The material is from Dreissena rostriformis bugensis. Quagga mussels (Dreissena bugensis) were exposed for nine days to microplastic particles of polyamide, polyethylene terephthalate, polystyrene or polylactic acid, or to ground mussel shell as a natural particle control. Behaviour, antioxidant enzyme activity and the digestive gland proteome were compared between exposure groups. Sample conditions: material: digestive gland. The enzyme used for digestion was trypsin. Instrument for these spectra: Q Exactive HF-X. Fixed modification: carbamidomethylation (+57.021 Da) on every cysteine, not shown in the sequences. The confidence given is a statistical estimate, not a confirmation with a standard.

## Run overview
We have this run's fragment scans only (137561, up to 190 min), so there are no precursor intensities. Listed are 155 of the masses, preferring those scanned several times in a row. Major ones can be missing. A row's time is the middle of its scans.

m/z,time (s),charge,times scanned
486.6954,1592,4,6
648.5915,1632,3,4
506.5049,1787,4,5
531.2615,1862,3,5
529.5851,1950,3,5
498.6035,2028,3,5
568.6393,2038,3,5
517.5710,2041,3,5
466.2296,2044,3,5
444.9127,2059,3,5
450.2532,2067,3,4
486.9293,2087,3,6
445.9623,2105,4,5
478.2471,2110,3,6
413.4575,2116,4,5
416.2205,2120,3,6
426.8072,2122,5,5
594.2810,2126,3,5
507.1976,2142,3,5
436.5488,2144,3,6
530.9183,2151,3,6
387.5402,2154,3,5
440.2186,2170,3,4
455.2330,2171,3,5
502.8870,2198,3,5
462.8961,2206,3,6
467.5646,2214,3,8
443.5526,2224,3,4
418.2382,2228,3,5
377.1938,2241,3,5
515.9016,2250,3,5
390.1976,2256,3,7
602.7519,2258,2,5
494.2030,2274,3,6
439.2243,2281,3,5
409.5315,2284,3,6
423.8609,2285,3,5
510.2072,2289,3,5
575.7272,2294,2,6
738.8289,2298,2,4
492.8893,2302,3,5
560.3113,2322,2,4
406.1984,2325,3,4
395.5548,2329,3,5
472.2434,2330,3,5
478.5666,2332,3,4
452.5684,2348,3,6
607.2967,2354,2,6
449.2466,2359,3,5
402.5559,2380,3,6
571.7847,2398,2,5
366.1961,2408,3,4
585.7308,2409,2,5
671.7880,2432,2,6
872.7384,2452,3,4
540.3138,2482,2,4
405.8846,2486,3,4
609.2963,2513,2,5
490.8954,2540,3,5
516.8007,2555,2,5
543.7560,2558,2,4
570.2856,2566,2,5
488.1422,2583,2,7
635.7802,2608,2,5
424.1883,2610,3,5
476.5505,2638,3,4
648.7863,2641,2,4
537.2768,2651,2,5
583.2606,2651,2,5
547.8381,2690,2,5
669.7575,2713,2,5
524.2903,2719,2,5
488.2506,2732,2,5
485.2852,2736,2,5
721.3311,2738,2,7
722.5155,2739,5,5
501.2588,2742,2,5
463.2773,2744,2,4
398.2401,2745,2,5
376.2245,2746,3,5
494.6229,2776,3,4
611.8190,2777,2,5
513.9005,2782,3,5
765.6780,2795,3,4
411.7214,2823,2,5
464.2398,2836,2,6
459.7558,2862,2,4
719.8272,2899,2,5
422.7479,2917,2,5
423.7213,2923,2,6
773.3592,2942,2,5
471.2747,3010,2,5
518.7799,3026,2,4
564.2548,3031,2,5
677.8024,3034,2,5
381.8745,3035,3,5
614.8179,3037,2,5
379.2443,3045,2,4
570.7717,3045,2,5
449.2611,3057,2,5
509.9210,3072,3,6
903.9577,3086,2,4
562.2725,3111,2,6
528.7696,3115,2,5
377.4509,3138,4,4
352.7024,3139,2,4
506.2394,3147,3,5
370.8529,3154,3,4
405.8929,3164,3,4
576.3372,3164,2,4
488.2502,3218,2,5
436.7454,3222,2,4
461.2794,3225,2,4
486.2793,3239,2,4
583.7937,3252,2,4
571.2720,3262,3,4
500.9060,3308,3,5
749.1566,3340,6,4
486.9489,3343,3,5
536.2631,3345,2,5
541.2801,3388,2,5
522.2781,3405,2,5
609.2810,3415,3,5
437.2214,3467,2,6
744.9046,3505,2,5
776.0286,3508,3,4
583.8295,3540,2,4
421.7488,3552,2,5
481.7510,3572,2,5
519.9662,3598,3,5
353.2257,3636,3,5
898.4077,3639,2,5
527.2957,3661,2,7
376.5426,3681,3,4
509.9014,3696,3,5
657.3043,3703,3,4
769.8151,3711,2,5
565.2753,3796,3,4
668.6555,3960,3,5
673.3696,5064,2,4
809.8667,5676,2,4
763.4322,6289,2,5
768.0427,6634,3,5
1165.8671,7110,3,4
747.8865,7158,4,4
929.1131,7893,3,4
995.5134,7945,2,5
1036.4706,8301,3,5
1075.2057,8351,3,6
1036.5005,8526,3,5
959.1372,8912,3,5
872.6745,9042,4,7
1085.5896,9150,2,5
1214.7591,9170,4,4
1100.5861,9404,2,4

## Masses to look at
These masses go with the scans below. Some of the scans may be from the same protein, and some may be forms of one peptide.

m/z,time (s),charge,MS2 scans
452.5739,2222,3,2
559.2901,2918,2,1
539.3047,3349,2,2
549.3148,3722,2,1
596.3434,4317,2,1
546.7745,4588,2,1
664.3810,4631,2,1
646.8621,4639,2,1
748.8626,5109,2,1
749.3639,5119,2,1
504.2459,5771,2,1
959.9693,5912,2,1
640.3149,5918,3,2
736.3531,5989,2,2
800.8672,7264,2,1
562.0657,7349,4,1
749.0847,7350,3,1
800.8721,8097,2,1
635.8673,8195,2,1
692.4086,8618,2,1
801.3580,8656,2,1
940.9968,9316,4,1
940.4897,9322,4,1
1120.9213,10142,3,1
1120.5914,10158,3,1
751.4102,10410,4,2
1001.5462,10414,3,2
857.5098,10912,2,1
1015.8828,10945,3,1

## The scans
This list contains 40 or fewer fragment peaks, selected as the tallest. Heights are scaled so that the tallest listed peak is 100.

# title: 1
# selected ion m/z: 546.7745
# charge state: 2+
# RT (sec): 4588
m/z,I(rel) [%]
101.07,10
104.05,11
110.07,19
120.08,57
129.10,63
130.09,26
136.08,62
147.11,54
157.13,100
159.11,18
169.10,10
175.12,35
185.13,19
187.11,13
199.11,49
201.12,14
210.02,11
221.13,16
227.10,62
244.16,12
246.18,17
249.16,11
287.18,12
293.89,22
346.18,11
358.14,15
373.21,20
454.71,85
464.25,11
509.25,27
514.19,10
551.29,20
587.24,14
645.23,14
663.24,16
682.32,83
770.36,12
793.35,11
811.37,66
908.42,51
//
Peak assignments: 147.11 -> y1 +K; 246.18 -> y2 +V; 464.25 -> y4 +SM; 551.29 -> y5 +S; 682.32 -> y6 +M; 811.37 -> y7 +E; 908.42 -> y8 +P; 454.71 -> y8++; 185.13 -> b2 +AI; 129.10 -> y1-H2O; 130.09 -> y1-NH3; 793.35 -> y7-H2O; 157.13 -> a2; 199.11 -> internal PE-CO; 227.10 -> internal PE; 358.14 -> internal PEM; 663.24 -> internal PEMSSM; 104.05 -> immonium M
Hits:
#1 AIPEMSSMVK (99%)
From: Electron transfer flavoprotein alpha/beta-subunit N-terminal domain-containing protein (DPMN_110418, A0A9D4KCJ6, Dreissena polymorpha)

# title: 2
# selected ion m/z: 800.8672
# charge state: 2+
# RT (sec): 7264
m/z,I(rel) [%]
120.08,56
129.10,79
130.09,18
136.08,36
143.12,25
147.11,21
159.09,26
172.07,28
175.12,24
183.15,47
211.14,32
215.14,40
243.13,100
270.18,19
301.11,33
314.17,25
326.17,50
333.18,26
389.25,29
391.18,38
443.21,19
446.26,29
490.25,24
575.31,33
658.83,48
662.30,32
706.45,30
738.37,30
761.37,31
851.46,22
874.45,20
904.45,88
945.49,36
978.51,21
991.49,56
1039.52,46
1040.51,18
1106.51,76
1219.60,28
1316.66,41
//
Peak assignments: 147.11 -> y1 +K; 333.18 -> y3 +AD; 446.26 -> y4 +L; 575.31 -> y5 +E; 738.37 -> y6 +Y; 851.46 -> y7 +L; 1039.52 -> y9 +GM; 172.07 -> b2 +NG; 301.11 -> b3 +E; 129.10 -> y1-H2O; 130.09 -> y1-NH3; 314.17 -> internal ELA; 120.08 -> immonium F; 136.08 -> immonium Y
Hits:
#1 NGENFGMLYELADK (99%)
From: Electron transfer flavoprotein alpha/beta-subunit N-terminal domain-containing protein (DPMN_110418, A0A9D4KCJ6, Dreissena polymorpha)

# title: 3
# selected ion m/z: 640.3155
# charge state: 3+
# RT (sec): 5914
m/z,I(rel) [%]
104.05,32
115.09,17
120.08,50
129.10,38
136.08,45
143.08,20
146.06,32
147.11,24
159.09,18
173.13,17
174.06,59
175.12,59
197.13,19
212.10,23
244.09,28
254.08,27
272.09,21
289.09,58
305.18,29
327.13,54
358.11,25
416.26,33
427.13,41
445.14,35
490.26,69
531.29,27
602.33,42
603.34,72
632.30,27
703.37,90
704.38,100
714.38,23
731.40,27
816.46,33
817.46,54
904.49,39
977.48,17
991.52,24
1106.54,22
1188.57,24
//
Peak assignments: 147.11 -> y1 +K; 305.18 -> y3 +TG; 490.26 -> y5 +GQ; 603.34 -> y6 +I; 731.40 -> y7 +Q; 977.48 -> y9 +DM; 1188.57 -> y11 +PN; 143.08 -> b2 +AA; 632.30 -> b7; 129.10 -> y1-H2O; 714.38 -> y7-NH3; 115.09 -> a2; 244.09 -> internal DAG; 327.13 -> internal PND; 104.05 -> immonium M; 120.08 -> immonium F
Hits:
#1 AAVDAGFVPNDMQIGQTGK (99%)
From: Electron transfer flavoprotein alpha/beta-subunit N-terminal domain-containing protein (DPMN_110418, A0A9D4KCJ6, Dreissena polymorpha)

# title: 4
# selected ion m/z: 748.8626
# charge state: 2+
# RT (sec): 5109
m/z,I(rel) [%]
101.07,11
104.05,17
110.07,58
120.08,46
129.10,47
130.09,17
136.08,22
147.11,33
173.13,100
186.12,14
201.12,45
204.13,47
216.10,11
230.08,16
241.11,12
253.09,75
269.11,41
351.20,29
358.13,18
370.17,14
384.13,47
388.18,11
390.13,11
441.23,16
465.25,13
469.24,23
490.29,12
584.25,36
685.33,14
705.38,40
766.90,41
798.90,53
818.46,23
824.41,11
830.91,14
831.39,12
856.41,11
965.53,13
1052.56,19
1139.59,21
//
Peak assignments: 147.11 -> y1 +K; 490.29 -> y4 +ELT; 705.38 -> y6 +SQ; 818.46 -> y7 +I; 965.53 -> y8 +F; 1052.56 -> y9 +S; 1139.59 -> y10 +S; 230.08 -> b2 +ND; 358.13 -> b3 +Q; 129.10 -> y1-H2O; 130.09 -> y1-NH3; 101.07 -> immonium Q; 120.08 -> immonium F
Hits:
#1 NDQSSFISQELTK (99%)
From: Electron transfer flavoprotein alpha/beta-subunit N-terminal domain-containing protein (DPMN_110418, A0A9D4KCJ6, Dreissena polymorpha)

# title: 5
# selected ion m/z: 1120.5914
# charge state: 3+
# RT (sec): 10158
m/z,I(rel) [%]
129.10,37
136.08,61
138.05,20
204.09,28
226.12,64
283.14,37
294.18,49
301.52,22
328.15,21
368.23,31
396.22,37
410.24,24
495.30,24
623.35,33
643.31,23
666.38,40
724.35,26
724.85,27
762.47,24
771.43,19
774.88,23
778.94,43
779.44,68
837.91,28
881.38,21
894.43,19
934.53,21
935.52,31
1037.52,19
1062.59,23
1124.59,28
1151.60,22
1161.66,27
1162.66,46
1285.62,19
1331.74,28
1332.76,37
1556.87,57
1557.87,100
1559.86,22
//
Peak assignments: 294.18 -> y2 +FK; 762.47 -> y6; 934.53 -> y8 +GD; 1062.59 -> y9 +Q; 1161.66 -> y10 +V; 1331.74 -> y12 +GI; 1556.87 -> y14 +PQ; 778.94 -> y14++; 666.38 -> b6; 1124.59 -> b10; 724.35 -> b12++ +CY; 129.10 -> y1-H2O; 283.14 -> internal PQG; 328.15 -> internal PTE; 396.22 -> internal LPQG; 495.30 -> internal PQGIV; 623.35 -> internal PQGIVQ; 136.08 -> immonium Y; 724.85 -> b12++ iso1; 779.44 -> y14++ iso1; 1557.87 -> y14 iso1
Hits:
#1 KPLPTEPPYTCYVGSLPQGIVQGDLELIFK (90%)
From: Eukaryotic translation initiation factor 4H (DPMN_011118, A0A9D4MZY8, Dreissena polymorpha)

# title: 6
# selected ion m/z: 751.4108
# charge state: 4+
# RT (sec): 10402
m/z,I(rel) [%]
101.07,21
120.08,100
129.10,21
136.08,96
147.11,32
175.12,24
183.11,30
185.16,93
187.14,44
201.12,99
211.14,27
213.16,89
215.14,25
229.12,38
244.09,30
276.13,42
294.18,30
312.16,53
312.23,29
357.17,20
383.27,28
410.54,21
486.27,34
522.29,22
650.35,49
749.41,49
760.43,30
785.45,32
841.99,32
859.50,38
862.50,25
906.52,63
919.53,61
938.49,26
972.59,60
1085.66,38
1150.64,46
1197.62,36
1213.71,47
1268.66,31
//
Peak assignments: 147.11 -> y1 +K; 294.18 -> y2 +F; 522.29 -> y4 +DL; 650.35 -> y5 +Q; 749.41 -> y6 +V; 862.50 -> y7 +L; 919.53 -> y8 +G; 1197.62 -> y10 +DY; 1268.66 -> y11 +A; 213.16 -> b2 +VI; 312.23 -> b3 +V; 383.27 -> b4 +A; 1150.64 -> b11; 129.10 -> y1-H2O; 859.50 -> b16-NH3++; 185.16 -> a2; 201.12 -> internal DL-CO; 211.14 -> internal PI; 229.12 -> internal DL; 244.09 -> internal QD; 276.13 -> internal FQ; 357.17 -> internal QDL; 486.27 -> internal PIFQ; 101.07 -> immonium Q; 120.08 -> immonium F; 136.08 -> immonium Y
Hits:
#1 VIVAINKDPEAPIFQVADYGLVQDLFK (99%)
From: Electron transfer flavoprotein alpha/beta-subunit N-terminal domain-containing protein (DPMN_110418, A0A9D4KCJ6, Dreissena polymorpha)

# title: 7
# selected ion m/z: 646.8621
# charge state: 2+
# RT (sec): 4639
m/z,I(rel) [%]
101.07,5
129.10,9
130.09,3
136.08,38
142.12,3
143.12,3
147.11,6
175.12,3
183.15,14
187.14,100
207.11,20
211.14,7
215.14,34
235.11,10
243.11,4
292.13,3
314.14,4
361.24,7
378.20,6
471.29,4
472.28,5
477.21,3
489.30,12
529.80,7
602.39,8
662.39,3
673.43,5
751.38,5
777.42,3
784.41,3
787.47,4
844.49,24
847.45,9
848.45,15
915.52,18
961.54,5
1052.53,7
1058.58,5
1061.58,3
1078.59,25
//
Peak assignments: 147.11 -> y1 +K; 361.24 -> y3 +TL; 489.30 -> y4 +Q; 602.39 -> y5 +I; 673.43 -> y6 +A; 787.47 -> y7 +N; 844.49 -> y8 +G; 915.52 -> y9 +A; 1078.59 -> y10 +Y; 215.14 -> b2 +TI; 378.20 -> b3 +Y; 129.10 -> y1-H2O; 130.09 -> y1-NH3; 471.29 -> y4-H2O; 472.28 -> y4-NH3; 187.14 -> a2; 207.11 -> internal YA-CO; 235.11 -> internal YA; 243.11 -> internal AGN; 292.13 -> internal YAG; 314.14 -> internal AGNA; 101.07 -> immonium Q; 136.08 -> immonium Y
Hits:
#1 TIYAGNAIQTLK (99%)
From: Electron transfer flavoprotein alpha/beta-subunit N-terminal domain-containing protein (DPMN_110418, A0A9D4KCJ6, Dreissena polymorpha)

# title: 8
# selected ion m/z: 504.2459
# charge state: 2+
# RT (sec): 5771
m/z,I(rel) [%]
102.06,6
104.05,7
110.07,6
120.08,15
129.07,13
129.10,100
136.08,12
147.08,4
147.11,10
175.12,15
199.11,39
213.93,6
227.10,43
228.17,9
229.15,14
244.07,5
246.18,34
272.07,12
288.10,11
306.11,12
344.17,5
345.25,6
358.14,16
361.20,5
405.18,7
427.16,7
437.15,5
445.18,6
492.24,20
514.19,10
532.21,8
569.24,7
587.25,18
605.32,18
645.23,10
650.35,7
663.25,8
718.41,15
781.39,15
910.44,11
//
Peak assignments: 246.18 -> y2 +KV; 345.25 -> y3 +V; 650.35 -> y6 +SSM; 781.39 -> y7 +M; 910.44 -> y8 +E; 227.10 -> b2 +PE; 358.14 -> b3 +M; 445.18 -> b4 +S; 532.21 -> b5 +S; 663.25 -> b6 +M; 228.17 -> y2-H2O; 229.15 -> y2-NH3; 427.16 -> b4-H2O; 514.19 -> b5-H2O; 645.23 -> b6-H2O; 199.11 -> a2; 288.10 -> internal MSS-H2O; 306.11 -> internal MSS; 405.18 -> internal SSMV; 437.15 -> internal MSSM; 102.06 -> immonium E; 104.05 -> immonium M
Hits:
#1 PEMSSMVKV (99%)
From: Electron transfer flavoprotein alpha/beta-subunit N-terminal domain-containing protein (DPMN_110418, A0A9D4KCJ6, Dreissena polymorpha)

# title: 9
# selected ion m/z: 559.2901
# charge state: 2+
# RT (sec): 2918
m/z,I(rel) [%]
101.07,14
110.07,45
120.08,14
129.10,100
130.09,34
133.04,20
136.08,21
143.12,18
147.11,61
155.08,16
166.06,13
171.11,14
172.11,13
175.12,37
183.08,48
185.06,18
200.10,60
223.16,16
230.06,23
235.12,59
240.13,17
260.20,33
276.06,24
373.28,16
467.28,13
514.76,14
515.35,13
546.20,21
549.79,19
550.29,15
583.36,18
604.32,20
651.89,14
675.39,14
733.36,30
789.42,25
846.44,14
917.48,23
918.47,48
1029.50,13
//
Peak assignments: 147.11 -> y1 +K; 733.36 -> y6; 171.11 -> b2 +IG; 129.10 -> y1-H2O; 130.09 -> y1-NH3; 143.12 -> a2; 550.29 -> precursor-H2O++; 101.07 -> immonium Q
Hits:
#1 IGDVQVEETK (75%)
#2 QAALEWDRK via the M+1 peak (15%)
From: Tyrosyl-DNA phosphodiesterase 2 (DPMN_069164, A0A9D3Z2Z1, Dreissena polymorpha), if the peptide is right

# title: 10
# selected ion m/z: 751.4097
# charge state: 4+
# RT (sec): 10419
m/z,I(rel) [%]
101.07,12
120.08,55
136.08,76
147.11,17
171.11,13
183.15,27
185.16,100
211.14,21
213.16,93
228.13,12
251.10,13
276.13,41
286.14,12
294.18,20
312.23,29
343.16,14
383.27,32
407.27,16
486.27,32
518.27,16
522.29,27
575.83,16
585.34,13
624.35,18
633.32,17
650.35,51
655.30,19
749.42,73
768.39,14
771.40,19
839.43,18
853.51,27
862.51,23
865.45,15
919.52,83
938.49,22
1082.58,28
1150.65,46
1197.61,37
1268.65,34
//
The same precursor as scan 6 and at about the same time. Shared peaks include scan 6's y2, y4, y5, y6, y7, y8, y10 and y11.
Peak assignments: 147.11 -> y1 +K; 294.18 -> y2 +F; 407.27 -> y3 +L; 522.29 -> y4 +D; 650.35 -> y5 +Q; 749.42 -> y6 +V; 862.51 -> y7 +L; 919.52 -> y8 +G; 1082.58 -> y9 +Y; 1197.61 -> y10 +D; 1268.65 -> y11 +A; 213.16 -> b2 +VI; 312.23 -> b3 +V; 383.27 -> b4 +A; 853.51 -> b8; 1150.65 -> b11 +PEA; 575.83 -> b11++; 624.35 -> b12++ +P; 633.32 -> y5-NH3; 185.16 -> a2; 171.11 -> internal VA; 183.15 -> internal PI-CO; 211.14 -> internal PI; 228.13 -> internal IN; 276.13 -> internal FQ; 286.14 -> internal VAD; 343.16 -> internal VQD; 486.27 -> internal PIFQ; 585.34 -> internal PIFQV; 101.07 -> immonium Q; 120.08 -> immonium F; 136.08 -> immonium Y
Hits:
#1 VIVAINKDPEAPIFQVADYGLVQDLFK (99%)
From: Electron transfer flavoprotein alpha/beta-subunit N-terminal domain-containing protein (DPMN_110418, A0A9D4KCJ6, Dreissena polymorpha)

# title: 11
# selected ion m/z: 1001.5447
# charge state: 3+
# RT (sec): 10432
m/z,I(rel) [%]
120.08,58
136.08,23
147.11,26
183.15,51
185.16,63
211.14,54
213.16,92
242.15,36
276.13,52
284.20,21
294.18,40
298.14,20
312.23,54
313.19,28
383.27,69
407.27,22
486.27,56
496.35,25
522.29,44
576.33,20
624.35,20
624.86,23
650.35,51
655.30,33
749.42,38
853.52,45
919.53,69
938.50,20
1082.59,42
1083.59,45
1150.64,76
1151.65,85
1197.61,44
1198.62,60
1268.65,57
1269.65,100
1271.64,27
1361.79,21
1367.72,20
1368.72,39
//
The same neutral mass as scan 6, at another charge. Shared peaks include scan 6's y1, y2, y4, y5, y6, y8, y10 and y11.
Peak assignments: 147.11 -> y1 +K; 294.18 -> y2 +F; 407.27 -> y3 +L; 522.29 -> y4 +D; 650.35 -> y5 +Q; 749.42 -> y6 +V; 919.53 -> y8 +GL; 1082.59 -> y9 +Y; 1197.61 -> y10 +D; 1268.65 -> y11 +A; 1367.72 -> y12 +V; 213.16 -> b2 +VI; 312.23 -> b3 +V; 383.27 -> b4 +A; 496.35 -> b5 +I; 853.52 -> b8 +NKD; 1150.64 -> b11 +PEA; 624.35 -> b12++ +P; 185.16 -> a2; 183.15 -> internal PI-CO; 211.14 -> internal PI; 276.13 -> internal FQ; 284.20 -> internal IVA; 298.14 -> internal PEA; 486.27 -> internal PIFQ; 120.08 -> immonium F; 136.08 -> immonium Y; 624.86 -> b12++ iso1; 1083.59 -> y9 iso1; 1151.65 -> b11 iso1; 1198.62 -> y10 iso1
Hits:
#1 VIVAINKDPEAPIFQVADYGLVQDLFK (99%)
From: Electron transfer flavoprotein alpha/beta-subunit N-terminal domain-containing protein (DPMN_110418, A0A9D4KCJ6, Dreissena polymorpha)

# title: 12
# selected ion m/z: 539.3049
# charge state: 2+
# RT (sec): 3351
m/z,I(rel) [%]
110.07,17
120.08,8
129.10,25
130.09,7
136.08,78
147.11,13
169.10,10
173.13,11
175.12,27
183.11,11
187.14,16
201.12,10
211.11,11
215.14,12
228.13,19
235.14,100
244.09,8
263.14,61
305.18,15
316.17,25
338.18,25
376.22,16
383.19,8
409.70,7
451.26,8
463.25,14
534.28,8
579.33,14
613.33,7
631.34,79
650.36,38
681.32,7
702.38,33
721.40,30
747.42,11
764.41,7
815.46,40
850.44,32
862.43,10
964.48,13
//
Peak assignments: 147.11 -> y1 +K; 305.18 -> y3 +TG; 463.25 -> y5 +SA; 534.28 -> y6 +A; 631.34 -> y7 +P; 316.17 -> y7++; 815.46 -> y9 +IA; 263.14 -> b2 +YV; 376.22 -> b3 +I; 702.38 -> b7; 129.10 -> y1-H2O; 130.09 -> y1-NH3; 613.33 -> y7-H2O; 235.14 -> a2; 169.10 -> internal AP; 136.08 -> immonium Y
Hits:
#1 YVIAPASATGK (90%)
From: Electron transfer flavoprotein alpha/beta-subunit N-terminal domain-containing protein (DPMN_110418, A0A9D4KCJ6, Dreissena polymorpha)

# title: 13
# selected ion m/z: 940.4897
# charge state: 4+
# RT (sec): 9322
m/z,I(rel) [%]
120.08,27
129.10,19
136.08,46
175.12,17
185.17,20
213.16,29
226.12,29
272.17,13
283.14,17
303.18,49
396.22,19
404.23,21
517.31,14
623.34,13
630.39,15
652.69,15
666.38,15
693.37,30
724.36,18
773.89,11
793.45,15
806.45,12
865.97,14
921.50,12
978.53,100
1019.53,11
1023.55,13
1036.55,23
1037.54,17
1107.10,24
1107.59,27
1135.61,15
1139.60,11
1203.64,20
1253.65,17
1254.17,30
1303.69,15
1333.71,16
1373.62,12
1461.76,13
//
Relative to scan 5, this peptide measures about 399.18 Da heavier. Shared peaks include that scan's b6 and b12++. Shifted by that mass, divided by the ion's charge: scan 5's y2 to 693.37 (y5 here), y8 to 1333.71 (y11 here), y9 to 1461.76 (y12 here), y14++ to 978.53 (y17++ here).
Peak assignments: 175.12 -> y1 +R; 303.18 -> y2 +Q; 693.37 -> y5 +FKD; 806.45 -> y6 +I; 1333.71 -> y11; 1461.76 -> y12 +Q; 865.97 -> y15++ +GIV; 978.53 -> y17++ +PQ; 652.69 -> y17+++; 1107.10 -> y20++ +GSL; 666.38 -> b6; 1023.55 -> b9 +PPY; 724.36 -> b12++ +TCY; 773.89 -> b13++ +V; 1253.65 -> precursor+++; 185.17 -> internal IV-CO; 213.16 -> internal IV; 226.12 -> internal PQ; 283.14 -> internal PQG; 396.22 -> internal LPQG; 120.08 -> immonium F; 136.08 -> immonium Y
Hits:
#1 KPLPTEPPYTCYVGSLPQGIVQGDLELIFKDQR (90%)
From: Eukaryotic translation initiation factor 4H (DPMN_011118, A0A9D4MZY8, Dreissena polymorpha)

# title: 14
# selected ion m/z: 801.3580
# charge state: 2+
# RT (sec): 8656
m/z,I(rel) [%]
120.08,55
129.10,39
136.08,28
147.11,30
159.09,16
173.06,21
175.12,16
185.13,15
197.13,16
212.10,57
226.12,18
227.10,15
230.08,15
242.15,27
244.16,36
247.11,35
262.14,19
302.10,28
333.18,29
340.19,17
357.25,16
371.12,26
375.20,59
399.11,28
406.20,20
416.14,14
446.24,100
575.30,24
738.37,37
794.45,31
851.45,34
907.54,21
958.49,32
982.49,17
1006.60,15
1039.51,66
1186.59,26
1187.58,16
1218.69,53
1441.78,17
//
Relative to scan 2, the neutral mass is about 0.98 Da heavier. The peaks in common include that scan's y1, y3, y5, y6, y7 and y9. Moved by the same mass: that scan's b2 to 173.06, b3 to 302.10.
Peak assignments: 147.11 -> y1 +K; 262.14 -> y2 +D; 333.18 -> y3 +A; 575.30 -> y5 +EL; 738.37 -> y6 +Y; 851.45 -> y7 +L; 982.49 -> y8 +M; 1039.51 -> y9 +G; 1186.59 -> y10 +F; 173.06 -> b2 +N[Deamidated]G; 302.10 -> b3 +E; 416.14 -> b4 +N; 129.10 -> y1-H2O; 399.11 -> b4-NH3; 406.20 -> internal LYE; 120.08 -> immonium F; 136.08 -> immonium Y
Hits:
#1 N[Deamidated]GENFGMLYELADK (95%)
From: Electron transfer flavoprotein alpha/beta-subunit N-terminal domain-containing protein (DPMN_110418, A0A9D4KCJ6, Dreissena polymorpha)

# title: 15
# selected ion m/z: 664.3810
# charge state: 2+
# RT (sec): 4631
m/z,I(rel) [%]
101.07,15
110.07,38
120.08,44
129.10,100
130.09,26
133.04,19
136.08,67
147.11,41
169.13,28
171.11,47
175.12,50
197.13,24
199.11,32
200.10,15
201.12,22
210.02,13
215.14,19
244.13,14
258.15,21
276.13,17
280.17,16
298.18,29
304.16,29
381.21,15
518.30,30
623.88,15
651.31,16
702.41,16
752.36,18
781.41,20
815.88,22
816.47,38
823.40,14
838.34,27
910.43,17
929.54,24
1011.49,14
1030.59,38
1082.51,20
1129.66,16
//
Peak assignments: 147.11 -> y1 +K; 518.30 -> y5; 702.41 -> y7 +AI; 816.47 -> y8 +N; 929.54 -> y9 +L; 1030.59 -> y10 +T; 1129.66 -> y11 +V; 199.11 -> b2 +TP; 298.18 -> b3 +V; 129.10 -> y1-H2O; 130.09 -> y1-NH3; 258.15 -> y2-NH3; 280.17 -> b3-H2O; 381.21 -> b4-H2O; 171.11 -> a2; 244.13 -> internal TAA; 101.07 -> immonium Q
Hits:
#1 TPVTLNAITAAQK (99%)
From: Electron transfer flavoprotein alpha/beta-subunit N-terminal domain-containing protein (DPMN_110418, A0A9D4KCJ6, Dreissena polymorpha)

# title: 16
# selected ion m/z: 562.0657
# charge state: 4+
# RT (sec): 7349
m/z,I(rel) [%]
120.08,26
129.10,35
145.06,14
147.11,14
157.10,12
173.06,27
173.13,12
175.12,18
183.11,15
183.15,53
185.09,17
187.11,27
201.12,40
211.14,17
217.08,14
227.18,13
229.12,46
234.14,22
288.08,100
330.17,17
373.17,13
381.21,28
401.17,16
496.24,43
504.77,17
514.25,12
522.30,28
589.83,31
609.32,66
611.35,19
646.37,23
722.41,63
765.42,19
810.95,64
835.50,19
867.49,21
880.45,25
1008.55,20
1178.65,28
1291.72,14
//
Peak assignments: 175.12 -> y1 +R; 522.30 -> y4 +TFV; 765.42 -> y6 +KD; 880.45 -> y7 +D; 1008.55 -> y8 +K; 504.77 -> y8++; 1178.65 -> y10 +GI; 589.83 -> y10++; 646.37 -> y11++ +I; 810.95 -> y14++ +SEI; 867.49 -> y15++ +I; 229.12 -> b2 +LD; 201.12 -> a2; 330.17 -> internal ISE; 120.08 -> immonium F
Hits:
#1 LDVSPISEIIGIKDKDTFVR (99%)
From: Electron transfer flavoprotein alpha/beta-subunit N-terminal domain-containing protein (DPMN_110418, A0A9D4KCJ6, Dreissena polymorpha)

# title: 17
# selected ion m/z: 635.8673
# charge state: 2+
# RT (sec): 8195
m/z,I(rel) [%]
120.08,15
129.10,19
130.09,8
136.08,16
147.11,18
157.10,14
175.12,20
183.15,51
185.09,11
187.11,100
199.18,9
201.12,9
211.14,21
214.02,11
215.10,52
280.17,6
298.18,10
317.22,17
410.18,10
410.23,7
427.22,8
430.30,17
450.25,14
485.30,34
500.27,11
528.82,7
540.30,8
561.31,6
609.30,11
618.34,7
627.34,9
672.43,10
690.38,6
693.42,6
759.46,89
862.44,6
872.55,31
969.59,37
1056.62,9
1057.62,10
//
Peak assignments: 147.11 -> y1 +K; 317.22 -> y3 +GI; 430.30 -> y4 +I; 672.43 -> y6 +EI; 759.46 -> y7 +S; 872.55 -> y8 +I; 969.59 -> y9 +P; 485.30 -> y9++; 1056.62 -> y10 +S; 528.82 -> y10++; 215.10 -> b2 +DV; 129.10 -> y1-H2O; 130.09 -> y1-NH3; 187.11 -> a2; 157.10 -> internal SP-CO; 183.15 -> internal PI-CO; 185.09 -> internal SP; 201.12 -> internal IS; 211.14 -> internal PI; 280.17 -> internal SPI-H2O; 298.18 -> internal SPI; 427.22 -> internal PISE; 540.30 -> internal PISEI; 1057.62 -> y10 iso1
Hits:
#1 DVSPISEIIGIK (99%)
From: Electron transfer flavoprotein alpha/beta-subunit N-terminal domain-containing protein (DPMN_110418, A0A9D4KCJ6, Dreissena polymorpha)

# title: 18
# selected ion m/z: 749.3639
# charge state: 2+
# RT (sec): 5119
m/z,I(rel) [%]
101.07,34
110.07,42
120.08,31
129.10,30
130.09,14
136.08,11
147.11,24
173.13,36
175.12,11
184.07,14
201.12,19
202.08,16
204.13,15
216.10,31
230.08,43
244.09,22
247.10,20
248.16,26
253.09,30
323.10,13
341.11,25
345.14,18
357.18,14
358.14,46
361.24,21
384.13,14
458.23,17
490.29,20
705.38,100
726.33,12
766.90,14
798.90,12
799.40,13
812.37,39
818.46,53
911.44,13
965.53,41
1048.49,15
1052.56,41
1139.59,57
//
Peak assignments: 147.11 -> y1 +K; 248.16 -> y2 +T; 361.24 -> y3 +L; 490.29 -> y4 +E; 705.38 -> y6 +SQ; 818.46 -> y7 +I; 965.53 -> y8 +F; 1052.56 -> y9 +S; 1139.59 -> y10 +S; 230.08 -> b2 +ND; 358.14 -> b3 +Q; 129.10 -> y1-H2O; 130.09 -> y1-NH3; 341.11 -> b3-NH3; 202.08 -> a2; 173.13 -> internal IS-CO; 201.12 -> internal IS; 216.10 -> internal QS; 244.09 -> internal DQ; 345.14 -> internal SQE; 458.23 -> internal ISQE; 101.07 -> immonium Q; 120.08 -> immonium F
Hits:
#1 NDQSSFISQELTK via the M+1 peak (99%)
From: Electron transfer flavoprotein alpha/beta-subunit N-terminal domain-containing protein (DPMN_110418, A0A9D4KCJ6, Dreissena polymorpha)

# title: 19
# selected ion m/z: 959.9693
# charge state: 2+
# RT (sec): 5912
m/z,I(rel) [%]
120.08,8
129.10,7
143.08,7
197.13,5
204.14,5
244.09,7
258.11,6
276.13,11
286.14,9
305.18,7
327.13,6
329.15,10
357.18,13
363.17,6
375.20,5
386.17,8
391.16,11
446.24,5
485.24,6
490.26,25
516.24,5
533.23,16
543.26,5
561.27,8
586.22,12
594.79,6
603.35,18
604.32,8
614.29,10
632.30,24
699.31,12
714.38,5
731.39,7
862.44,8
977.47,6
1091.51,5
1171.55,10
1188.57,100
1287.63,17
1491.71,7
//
Same neutral mass as scan 3, in a different charge state and at about the same time. The peaks in common include scan 3's b2, b7, y3, y5, y6, y9 and y11.
Peak assignments: 204.14 -> y2 +GK; 305.18 -> y3 +T; 490.26 -> y5 +GQ; 603.35 -> y6 +I; 862.44 -> y8 +MQ; 977.47 -> y9 +D; 1091.51 -> y10 +N; 1188.57 -> y11 +P; 594.79 -> y11++; 1287.63 -> y12 +V; 143.08 -> b2 +AA; 357.18 -> b4 +VD; 485.24 -> b6 +AG; 632.30 -> b7 +F; 129.10 -> y1-H2O; 714.38 -> y7-NH3; 1171.55 -> y11-NH3; 614.29 -> b7-H2O; 197.13 -> internal VP; 244.09 -> internal DAG; 276.13 -> internal AGF; 286.14 -> internal AVD; 327.13 -> internal PND; 375.20 -> internal AGFV; 586.22 -> internal PNDMQ; 699.31 -> internal PNDMQI; 120.08 -> immonium F
Hits:
#1 AAVDAGFVPNDMQIGQTGK (99%)
From: Electron transfer flavoprotein alpha/beta-subunit N-terminal domain-containing protein (DPMN_110418, A0A9D4KCJ6, Dreissena polymorpha)

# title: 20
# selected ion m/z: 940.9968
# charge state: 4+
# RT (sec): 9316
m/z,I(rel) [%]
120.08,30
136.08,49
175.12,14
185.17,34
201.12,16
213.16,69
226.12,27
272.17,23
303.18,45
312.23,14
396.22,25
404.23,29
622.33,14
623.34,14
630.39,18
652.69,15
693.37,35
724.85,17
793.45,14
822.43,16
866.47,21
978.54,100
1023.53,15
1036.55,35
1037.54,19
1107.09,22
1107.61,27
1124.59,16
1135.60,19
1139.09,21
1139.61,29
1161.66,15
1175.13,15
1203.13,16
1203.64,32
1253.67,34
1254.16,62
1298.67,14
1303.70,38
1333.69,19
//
Peak assignments: 175.12 -> y1 +R; 303.18 -> y2 +Q; 693.37 -> y5 +FKD; 1161.66 -> y9; 1333.69 -> y11 +GD; 978.54 -> y17++; 652.69 -> y17+++; 1107.09 -> y20++ +GSL; 1124.59 -> b10; 396.22 -> internal LPQG; 120.08 -> immonium F; 136.08 -> immonium Y
Hits:
#1 KPLPTEPPYTCYVGSLPQGIVQGDLELIFKDQR via the M+2 peak (90%)
From: Eukaryotic translation initiation factor 4H (DPMN_011118, A0A9D4MZY8, Dreissena polymorpha)

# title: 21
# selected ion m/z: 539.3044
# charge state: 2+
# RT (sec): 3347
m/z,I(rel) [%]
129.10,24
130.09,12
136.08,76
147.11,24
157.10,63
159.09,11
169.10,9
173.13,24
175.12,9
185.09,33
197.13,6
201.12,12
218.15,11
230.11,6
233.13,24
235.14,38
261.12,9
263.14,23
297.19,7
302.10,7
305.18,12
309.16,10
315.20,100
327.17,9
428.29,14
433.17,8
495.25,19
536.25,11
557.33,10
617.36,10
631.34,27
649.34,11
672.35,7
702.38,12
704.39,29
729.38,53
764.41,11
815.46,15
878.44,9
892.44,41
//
The same precursor as scan 12 and at about the same time. The peaks in common include that scan's b2, b7, y1, y3, y7 and y9.
Peak assignments: 147.11 -> y1 +K; 305.18 -> y3 +TG; 631.34 -> y7; 815.46 -> y9 +IA; 263.14 -> b2 +YV; 702.38 -> b7; 129.10 -> y1-H2O; 130.09 -> y1-NH3; 235.14 -> a2; 230.11 -> internal ASA; 327.17 -> internal APAS; 136.08 -> immonium Y
Hits:
#1 YVIAPASATGK (90%)
From: Electron transfer flavoprotein alpha/beta-subunit N-terminal domain-containing protein (DPMN_110418, A0A9D4KCJ6, Dreissena polymorpha)

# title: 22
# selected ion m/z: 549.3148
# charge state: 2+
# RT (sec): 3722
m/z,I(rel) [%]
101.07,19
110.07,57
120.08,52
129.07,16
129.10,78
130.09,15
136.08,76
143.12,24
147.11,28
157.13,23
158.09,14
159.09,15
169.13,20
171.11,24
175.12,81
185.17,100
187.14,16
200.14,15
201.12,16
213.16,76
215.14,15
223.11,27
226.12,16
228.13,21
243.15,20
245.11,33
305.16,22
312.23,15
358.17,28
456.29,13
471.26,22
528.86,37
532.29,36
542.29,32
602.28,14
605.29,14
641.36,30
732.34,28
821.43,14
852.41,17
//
Peak assignments: 245.11 -> y2 +PE; 602.28 -> y5 +NKD; 213.16 -> b2 +VI; 312.23 -> b3 +V; 185.17 -> a2
Hits:
#1 VIVAINKDPE (45%)
From: Electron transfer flavoprotein alpha/beta-subunit N-terminal domain-containing protein (DPMN_110418, A0A9D4KCJ6, Dreissena polymorpha), if the peptide is right

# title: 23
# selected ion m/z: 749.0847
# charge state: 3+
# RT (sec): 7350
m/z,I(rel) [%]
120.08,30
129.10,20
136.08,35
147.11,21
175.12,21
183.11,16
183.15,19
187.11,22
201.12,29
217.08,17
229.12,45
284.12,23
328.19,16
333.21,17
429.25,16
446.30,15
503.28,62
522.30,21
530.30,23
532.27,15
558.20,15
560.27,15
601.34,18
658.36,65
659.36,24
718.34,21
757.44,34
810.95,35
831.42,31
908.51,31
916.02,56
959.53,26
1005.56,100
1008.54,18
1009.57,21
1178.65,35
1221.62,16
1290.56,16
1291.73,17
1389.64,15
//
The same neutral mass as scan 16, in a different charge state and at about the same time. Recurring here: that scan's b2, y1, y4, y8, y10 and y14++.
Peak assignments: 175.12 -> y1 +R; 522.30 -> y4 +TFV; 1008.54 -> y8; 1178.65 -> y10 +GI; 1291.73 -> y11 +I; 810.95 -> y14++ +SEI; 916.02 -> y16++ +PI; 959.53 -> y17++ +S; 229.12 -> b2 +LD; 328.19 -> b3 +V; 201.12 -> a2; 120.08 -> immonium F
Hits:
#1 LDVSPISEIIGIKDKDTFVR (90%)
From: Electron transfer flavoprotein alpha/beta-subunit N-terminal domain-containing protein (DPMN_110418, A0A9D4KCJ6, Dreissena polymorpha)

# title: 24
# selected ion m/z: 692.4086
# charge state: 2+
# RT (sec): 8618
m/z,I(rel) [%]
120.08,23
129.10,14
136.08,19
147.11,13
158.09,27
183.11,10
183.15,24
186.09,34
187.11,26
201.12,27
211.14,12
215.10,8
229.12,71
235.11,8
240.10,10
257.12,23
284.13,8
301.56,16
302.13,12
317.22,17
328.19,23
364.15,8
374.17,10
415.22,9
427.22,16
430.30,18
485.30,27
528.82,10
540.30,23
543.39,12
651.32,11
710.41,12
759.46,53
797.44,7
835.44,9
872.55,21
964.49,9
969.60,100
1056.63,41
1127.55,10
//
Against scan 17, this peptide measures about 113.08 Da heavier. The peaks in common include scan 17's y3, y4, y7, y8, y9, y9++, y10 and y10++. Moved by the same mass: that scan's b2 to 328.19 (b3 here).
Peak assignments: 147.11 -> y1 +K; 317.22 -> y3 +GI; 430.30 -> y4 +I; 543.39 -> y5 +I; 759.46 -> y7 +SE; 872.55 -> y8 +I; 969.60 -> y9 +P; 485.30 -> y9++; 1056.63 -> y10 +S; 528.82 -> y10++; 229.12 -> b2 +LD; 328.19 -> b3 +V; 415.22 -> b4 +S; 129.10 -> y1-H2O; 201.12 -> a2; 183.15 -> internal PI-CO; 187.11 -> internal VS; 211.14 -> internal PI; 215.10 -> internal DV; 284.13 -> internal DVS-H2O; 302.13 -> internal DVS; 427.22 -> internal PISE; 540.30 -> internal PISEI
Hits:
#1 LDVSPISEIIGIK (99%)
From: Electron transfer flavoprotein alpha/beta-subunit N-terminal domain-containing protein (DPMN_110418, A0A9D4KCJ6, Dreissena polymorpha)
Likely also present: NAAYEAIMELMK, 2+, precursor 692.33. Ions: 186.09 -> b2; 257.12 -> b3; 651.32 -> y5; 835.44 -> y7; 1127.55 -> y9

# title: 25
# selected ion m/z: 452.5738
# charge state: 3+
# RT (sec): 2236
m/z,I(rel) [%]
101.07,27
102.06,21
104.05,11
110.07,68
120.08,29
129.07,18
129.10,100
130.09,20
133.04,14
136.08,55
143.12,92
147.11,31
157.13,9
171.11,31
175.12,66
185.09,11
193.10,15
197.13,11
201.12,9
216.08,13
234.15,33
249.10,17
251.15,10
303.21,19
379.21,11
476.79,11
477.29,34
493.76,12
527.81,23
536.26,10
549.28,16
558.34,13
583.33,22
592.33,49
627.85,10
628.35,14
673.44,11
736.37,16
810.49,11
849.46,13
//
Peak assignments: 147.11 -> y1 +K; 234.15 -> y2 +S; 736.37 -> y7; 849.46 -> y8 +L; 493.76 -> y9++ +H; 129.07 -> b2 +GA; 129.10 -> y1-H2O; 130.09 -> y1-NH3; 101.07 -> a2; 379.21 -> internal IQH; 104.05 -> immonium M; 110.07 -> immonium H
Hits:
#1 GAIQHLAGMKDSK (99%)
From: Electron transfer flavoprotein alpha/beta-subunit N-terminal domain-containing protein (DPMN_110418, A0A9D4KCJ6, Dreissena polymorpha)

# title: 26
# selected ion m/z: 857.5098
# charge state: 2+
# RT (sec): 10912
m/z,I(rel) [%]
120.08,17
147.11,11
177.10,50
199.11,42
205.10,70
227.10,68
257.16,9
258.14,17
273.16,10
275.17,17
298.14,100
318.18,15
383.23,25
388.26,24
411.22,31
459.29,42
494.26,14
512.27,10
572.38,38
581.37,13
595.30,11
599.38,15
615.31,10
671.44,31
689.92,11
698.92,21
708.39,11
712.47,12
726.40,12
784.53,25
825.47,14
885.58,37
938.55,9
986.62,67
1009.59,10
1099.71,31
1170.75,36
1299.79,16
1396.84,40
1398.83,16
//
Peak assignments: no ion series assigned
Hits: unassigned

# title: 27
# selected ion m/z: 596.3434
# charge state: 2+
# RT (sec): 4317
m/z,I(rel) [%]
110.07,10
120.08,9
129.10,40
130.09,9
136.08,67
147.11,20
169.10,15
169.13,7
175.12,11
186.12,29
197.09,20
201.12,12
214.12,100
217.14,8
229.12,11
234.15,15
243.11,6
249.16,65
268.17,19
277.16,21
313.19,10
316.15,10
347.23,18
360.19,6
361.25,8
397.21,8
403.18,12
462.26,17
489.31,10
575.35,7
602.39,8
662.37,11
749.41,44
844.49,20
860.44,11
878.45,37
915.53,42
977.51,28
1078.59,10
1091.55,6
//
Compared with scan 7, the neutral mass is about 101.04 Da lighter. Shared peaks include scan 7's y1, y3, y4, y5, y8, y9 and y10.
Peak assignments: 147.11 -> y1 +K; 361.25 -> y3 +TL; 489.31 -> y4 +Q; 602.39 -> y5 +I; 844.49 -> y8 +GNA; 915.53 -> y9 +A; 1078.59 -> y10 +Y; 277.16 -> b2 +IY; 129.10 -> y1-H2O; 130.09 -> y1-NH3; 249.16 -> a2; 243.11 -> internal AGN; 313.19 -> internal AIQ; 136.08 -> immonium Y
Hits:
#1 IYAGNAIQTLK (99%)
From: Electron transfer flavoprotein alpha/beta-subunit N-terminal domain-containing protein (DPMN_110418, A0A9D4KCJ6, Dreissena polymorpha)

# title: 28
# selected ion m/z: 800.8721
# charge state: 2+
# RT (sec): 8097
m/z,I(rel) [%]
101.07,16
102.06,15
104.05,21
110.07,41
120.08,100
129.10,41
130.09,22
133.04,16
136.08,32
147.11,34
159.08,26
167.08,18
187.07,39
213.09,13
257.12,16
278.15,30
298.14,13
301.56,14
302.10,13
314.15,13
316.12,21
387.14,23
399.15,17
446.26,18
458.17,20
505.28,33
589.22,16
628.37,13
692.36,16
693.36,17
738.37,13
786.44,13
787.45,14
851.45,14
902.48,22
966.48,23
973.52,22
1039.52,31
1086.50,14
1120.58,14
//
Same precursor as scan 2, but 14 min later. Shared peaks include that scan's y1, y4, y6, y7 and y9.
Peak assignments: 147.11 -> y1 +K; 446.26 -> y4 +LAD; 738.37 -> y6 +YE; 851.45 -> y7 +L; 1039.52 -> y9 +GM; 129.10 -> y1-H2O; 130.09 -> y1-NH3; 102.06 -> immonium E; 104.05 -> immonium M; 120.08 -> immonium F; 136.08 -> immonium Y
Hits:
#1 NGENFGMLYELADK (90%)
From: Electron transfer flavoprotein alpha/beta-subunit N-terminal domain-containing protein (DPMN_110418, A0A9D4KCJ6, Dreissena polymorpha)

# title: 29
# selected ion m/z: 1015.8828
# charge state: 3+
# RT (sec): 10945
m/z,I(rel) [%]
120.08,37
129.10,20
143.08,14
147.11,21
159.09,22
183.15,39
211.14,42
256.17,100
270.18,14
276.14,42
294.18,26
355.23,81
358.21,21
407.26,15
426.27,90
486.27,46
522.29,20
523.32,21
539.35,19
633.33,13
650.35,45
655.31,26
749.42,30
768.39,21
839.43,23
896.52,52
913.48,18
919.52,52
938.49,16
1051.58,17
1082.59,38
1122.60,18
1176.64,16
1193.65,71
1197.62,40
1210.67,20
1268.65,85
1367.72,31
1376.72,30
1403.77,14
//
Against scan 6, this peptide measures about 43.01 Da heavier. Recurring here: that scan's y1, y2, y4, y5, y6, y8, y10 and y11. Moved by the same mass: scan 6's b2 to 256.17, b3 to 355.23, b4 to 426.27, b11 to 1193.65.
Peak assignments: 147.11 -> y1 +K; 294.18 -> y2 +F; 407.26 -> y3 +L; 522.29 -> y4 +D; 650.35 -> y5 +Q; 749.42 -> y6 +V; 919.52 -> y8 +GL; 1082.59 -> y9 +Y; 1197.62 -> y10 +D; 1268.65 -> y11 +A; 1367.72 -> y12 +V; 143.08 -> b1 +[Carbamyl]-V; 256.17 -> b2 +I; 355.23 -> b3 +V; 426.27 -> b4 +A; 539.35 -> b5 +I; 896.52 -> b8 +NKD; 1122.60 -> b10 +PE; 1193.65 -> b11 +A; 1403.77 -> b13 +PI; 1376.72 -> b25++; 129.10 -> y1-H2O; 633.33 -> y5-NH3; 1176.64 -> b11-NH3; 183.15 -> internal PI-CO; 211.14 -> internal PI; 270.18 -> internal GLV; 276.14 -> internal FQ; 358.21 -> internal PIF; 486.27 -> internal PIFQ; 120.08 -> immonium F
Hits:
#1 [Carbamyl]-VIVAINKDPEAPIFQVADYGLVQDLFK (85%)
From: Electron transfer flavoprotein alpha/beta-subunit N-terminal domain-containing protein (DPMN_110418, A0A9D4KCJ6, Dreissena polymorpha)

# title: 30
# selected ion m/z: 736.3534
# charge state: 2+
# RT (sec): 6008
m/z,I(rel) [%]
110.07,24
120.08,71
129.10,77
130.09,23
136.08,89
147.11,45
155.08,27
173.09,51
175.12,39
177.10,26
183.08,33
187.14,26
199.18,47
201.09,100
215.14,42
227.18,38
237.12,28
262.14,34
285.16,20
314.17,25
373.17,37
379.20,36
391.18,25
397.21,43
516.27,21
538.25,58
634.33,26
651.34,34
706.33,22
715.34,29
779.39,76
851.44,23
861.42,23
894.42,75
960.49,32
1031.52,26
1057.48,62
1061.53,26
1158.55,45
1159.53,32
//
Peak assignments: 147.11 -> y1 +K; 262.14 -> y2 +D; 391.18 -> y3 +E; 538.25 -> y4 +F; 651.34 -> y5 +L; 779.39 -> y7 +GA; 894.42 -> y8 +D; 1057.48 -> y9 +Y; 1158.55 -> y10 +T; 201.09 -> b2 +EA; 314.17 -> b3 +L; 129.10 -> y1-H2O; 130.09 -> y1-NH3; 373.17 -> y3-H2O; 183.08 -> b2-H2O; 397.21 -> b4-H2O; 173.09 -> a2; 187.14 -> internal LT-CO; 215.14 -> internal LT; 120.08 -> immonium F; 136.08 -> immonium Y
Hits:
#1 EALTYDGALFEDK (99%)
From: Eukaryotic translation initiation factor 4H (DPMN_011118, A0A9D4MZY8, Dreissena polymorpha)

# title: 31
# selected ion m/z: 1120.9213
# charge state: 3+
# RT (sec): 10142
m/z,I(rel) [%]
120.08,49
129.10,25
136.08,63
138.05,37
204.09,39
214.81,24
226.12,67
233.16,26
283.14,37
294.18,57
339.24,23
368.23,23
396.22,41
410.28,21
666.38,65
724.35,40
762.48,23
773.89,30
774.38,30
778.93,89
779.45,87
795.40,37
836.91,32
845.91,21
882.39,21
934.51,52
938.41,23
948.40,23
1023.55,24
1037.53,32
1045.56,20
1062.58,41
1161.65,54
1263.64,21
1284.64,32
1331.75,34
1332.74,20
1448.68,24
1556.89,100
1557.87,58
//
Peak assignments: 294.18 -> y2 +FK; 762.48 -> y6; 934.51 -> y8 +GD; 1062.58 -> y9 +Q; 1161.65 -> y10 +V; 1331.75 -> y12 +GI; 778.93 -> y14++ +PQ; 339.24 -> b3 +KPL; 666.38 -> b6 +PTE; 1023.55 -> b9 +PPY; 1284.64 -> b11 +TC; 724.35 -> b12++ +Y; 773.89 -> b13++ +V; 845.91 -> b15++ +GS; 129.10 -> y1-H2O; 1045.56 -> y9-NH3; 836.91 -> b15-H2O++; 226.12 -> internal PQ; 283.14 -> internal PQG; 396.22 -> internal LPQG; 120.08 -> immonium F; 136.08 -> immonium Y
Hits:
#1 KPLPTEPPYTCYVGSLPQGIVQGDLELIFK via the M+1 peak (85%)
From: Eukaryotic translation initiation factor 4H (DPMN_011118, A0A9D4MZY8, Dreissena polymorpha)

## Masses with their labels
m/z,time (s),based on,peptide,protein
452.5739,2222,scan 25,GAIQHLAGMKDSK,Electron transfer flavoprotein alpha/beta-subunit N-terminal domain-containing protein (A0A9D4KCJ6)
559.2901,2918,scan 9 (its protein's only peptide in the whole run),IGDVQVEETK (uncertain),"Tyrosyl-DNA phosphodiesterase 2 (A0A9D3Z2Z1), if the peptide is right (rests on one peptide)"
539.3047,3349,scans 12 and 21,YVIAPASATGK,Electron transfer flavoprotein alpha/beta-subunit N-terminal domain-containing protein (A0A9D4KCJ6)
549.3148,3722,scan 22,VIVAINKDPE (only a guess),"Electron transfer flavoprotein alpha/beta-subunit N-terminal domain-containing protein (A0A9D4KCJ6), if the peptide is right"
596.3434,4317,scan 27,IYAGNAIQTLK,Electron transfer flavoprotein alpha/beta-subunit N-terminal domain-containing protein (A0A9D4KCJ6)
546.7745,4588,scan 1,AIPEMSSMVK,Electron transfer flavoprotein alpha/beta-subunit N-terminal domain-containing protein (A0A9D4KCJ6)
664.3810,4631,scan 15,TPVTLNAITAAQK,Electron transfer flavoprotein alpha/beta-subunit N-terminal domain-containing protein (A0A9D4KCJ6)
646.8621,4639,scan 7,TIYAGNAIQTLK,Electron transfer flavoprotein alpha/beta-subunit N-terminal domain-containing protein (A0A9D4KCJ6)
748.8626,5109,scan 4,NDQSSFISQELTK,Electron transfer flavoprotein alpha/beta-subunit N-terminal domain-containing protein (A0A9D4KCJ6)
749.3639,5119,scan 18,NDQSSFISQELTK via the M+1 peak,Electron transfer flavoprotein alpha/beta-subunit N-terminal domain-containing protein (A0A9D4KCJ6)
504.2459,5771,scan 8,PEMSSMVKV,Electron transfer flavoprotein alpha/beta-subunit N-terminal domain-containing protein (A0A9D4KCJ6)
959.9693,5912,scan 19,AAVDAGFVPNDMQIGQTGK,Electron transfer flavoprotein alpha/beta-subunit N-terminal domain-containing protein (A0A9D4KCJ6)
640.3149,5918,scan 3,AAVDAGFVPNDMQIGQTGK,Electron transfer flavoprotein alpha/beta-subunit N-terminal domain-containing protein (A0A9D4KCJ6)
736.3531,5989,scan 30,EALTYDGALFEDK,Eukaryotic translation initiation factor 4H (A0A9D4MZY8)
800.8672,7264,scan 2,NGENFGMLYELADK,Electron transfer flavoprotein alpha/beta-subunit N-terminal domain-containing protein (A0A9D4KCJ6)
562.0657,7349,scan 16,LDVSPISEIIGIKDKDTFVR,Electron transfer flavoprotein alpha/beta-subunit N-terminal domain-containing protein (A0A9D4KCJ6)
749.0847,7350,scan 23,LDVSPISEIIGIKDKDTFVR,Electron transfer flavoprotein alpha/beta-subunit N-terminal domain-containing protein (A0A9D4KCJ6)
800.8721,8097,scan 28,NGENFGMLYELADK,Electron transfer flavoprotein alpha/beta-subunit N-terminal domain-containing protein (A0A9D4KCJ6)
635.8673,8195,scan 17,DVSPISEIIGIK,Electron transfer flavoprotein alpha/beta-subunit N-terminal domain-containing protein (A0A9D4KCJ6)
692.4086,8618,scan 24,LDVSPISEIIGIK,Electron transfer flavoprotein alpha/beta-subunit N-terminal domain-containing protein (A0A9D4KCJ6)
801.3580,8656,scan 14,N[Deamidated]GENFGMLYELADK,Electron transfer flavoprotein alpha/beta-subunit N-terminal domain-containing protein (A0A9D4KCJ6)
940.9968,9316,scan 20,KPLPTEPPYTCYVGSLPQGIVQGDLELIFKDQR via the M+2 peak,Eukaryotic translation initiation factor 4H (A0A9D4MZY8)
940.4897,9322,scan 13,KPLPTEPPYTCYVGSLPQGIVQGDLELIFKDQR,Eukaryotic translation initiation factor 4H (A0A9D4MZY8)
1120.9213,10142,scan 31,KPLPTEPPYTCYVGSLPQGIVQGDLELIFK via the M+1 peak,Eukaryotic translation initiation factor 4H (A0A9D4MZY8)
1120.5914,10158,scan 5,KPLPTEPPYTCYVGSLPQGIVQGDLELIFK,Eukaryotic translation initiation factor 4H (A0A9D4MZY8)
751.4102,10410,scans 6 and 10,VIVAINKDPEAPIFQVADYGLVQDLFK,Electron transfer flavoprotein alpha/beta-subunit N-terminal domain-containing protein (A0A9D4KCJ6)
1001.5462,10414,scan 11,VIVAINKDPEAPIFQVADYGLVQDLFK,Electron transfer flavoprotein alpha/beta-subunit N-terminal domain-containing protein (A0A9D4KCJ6)
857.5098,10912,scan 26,unknown,-
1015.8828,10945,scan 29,[Carbamyl]-VIVAINKDPEAPIFQVADYGLVQDLFK,Electron transfer flavoprotein alpha/beta-subunit N-terminal domain-containing protein (A0A9D4KCJ6)

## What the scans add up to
- Scans 1, 2, 3, 4, 6, 7, 8, 10, 11, 12, 14, 15, 16, 17, 18, 19, 21, 23, 24, 25, 27, 28 and 29: 14 peptides of Electron transfer flavoprotein alpha/beta-subunit N-terminal domain-containing protein (DPMN_110418, A0A9D4KCJ6, Dreissena polymorpha). These scans cover residues 47-59, 119-129, 139-170, 207-219, 240-253, 263-281 and 683-733 of its 733 residues. Scan 22 may belong here too.
- Scans 5, 13, 20, 30 and 31: 3 peptides of Eukaryotic translation initiation factor 4H (DPMN_011118, A0A9D4MZY8, Dreissena polymorpha). These scans cover residues 44-76 and 107-119 of its 152 residues.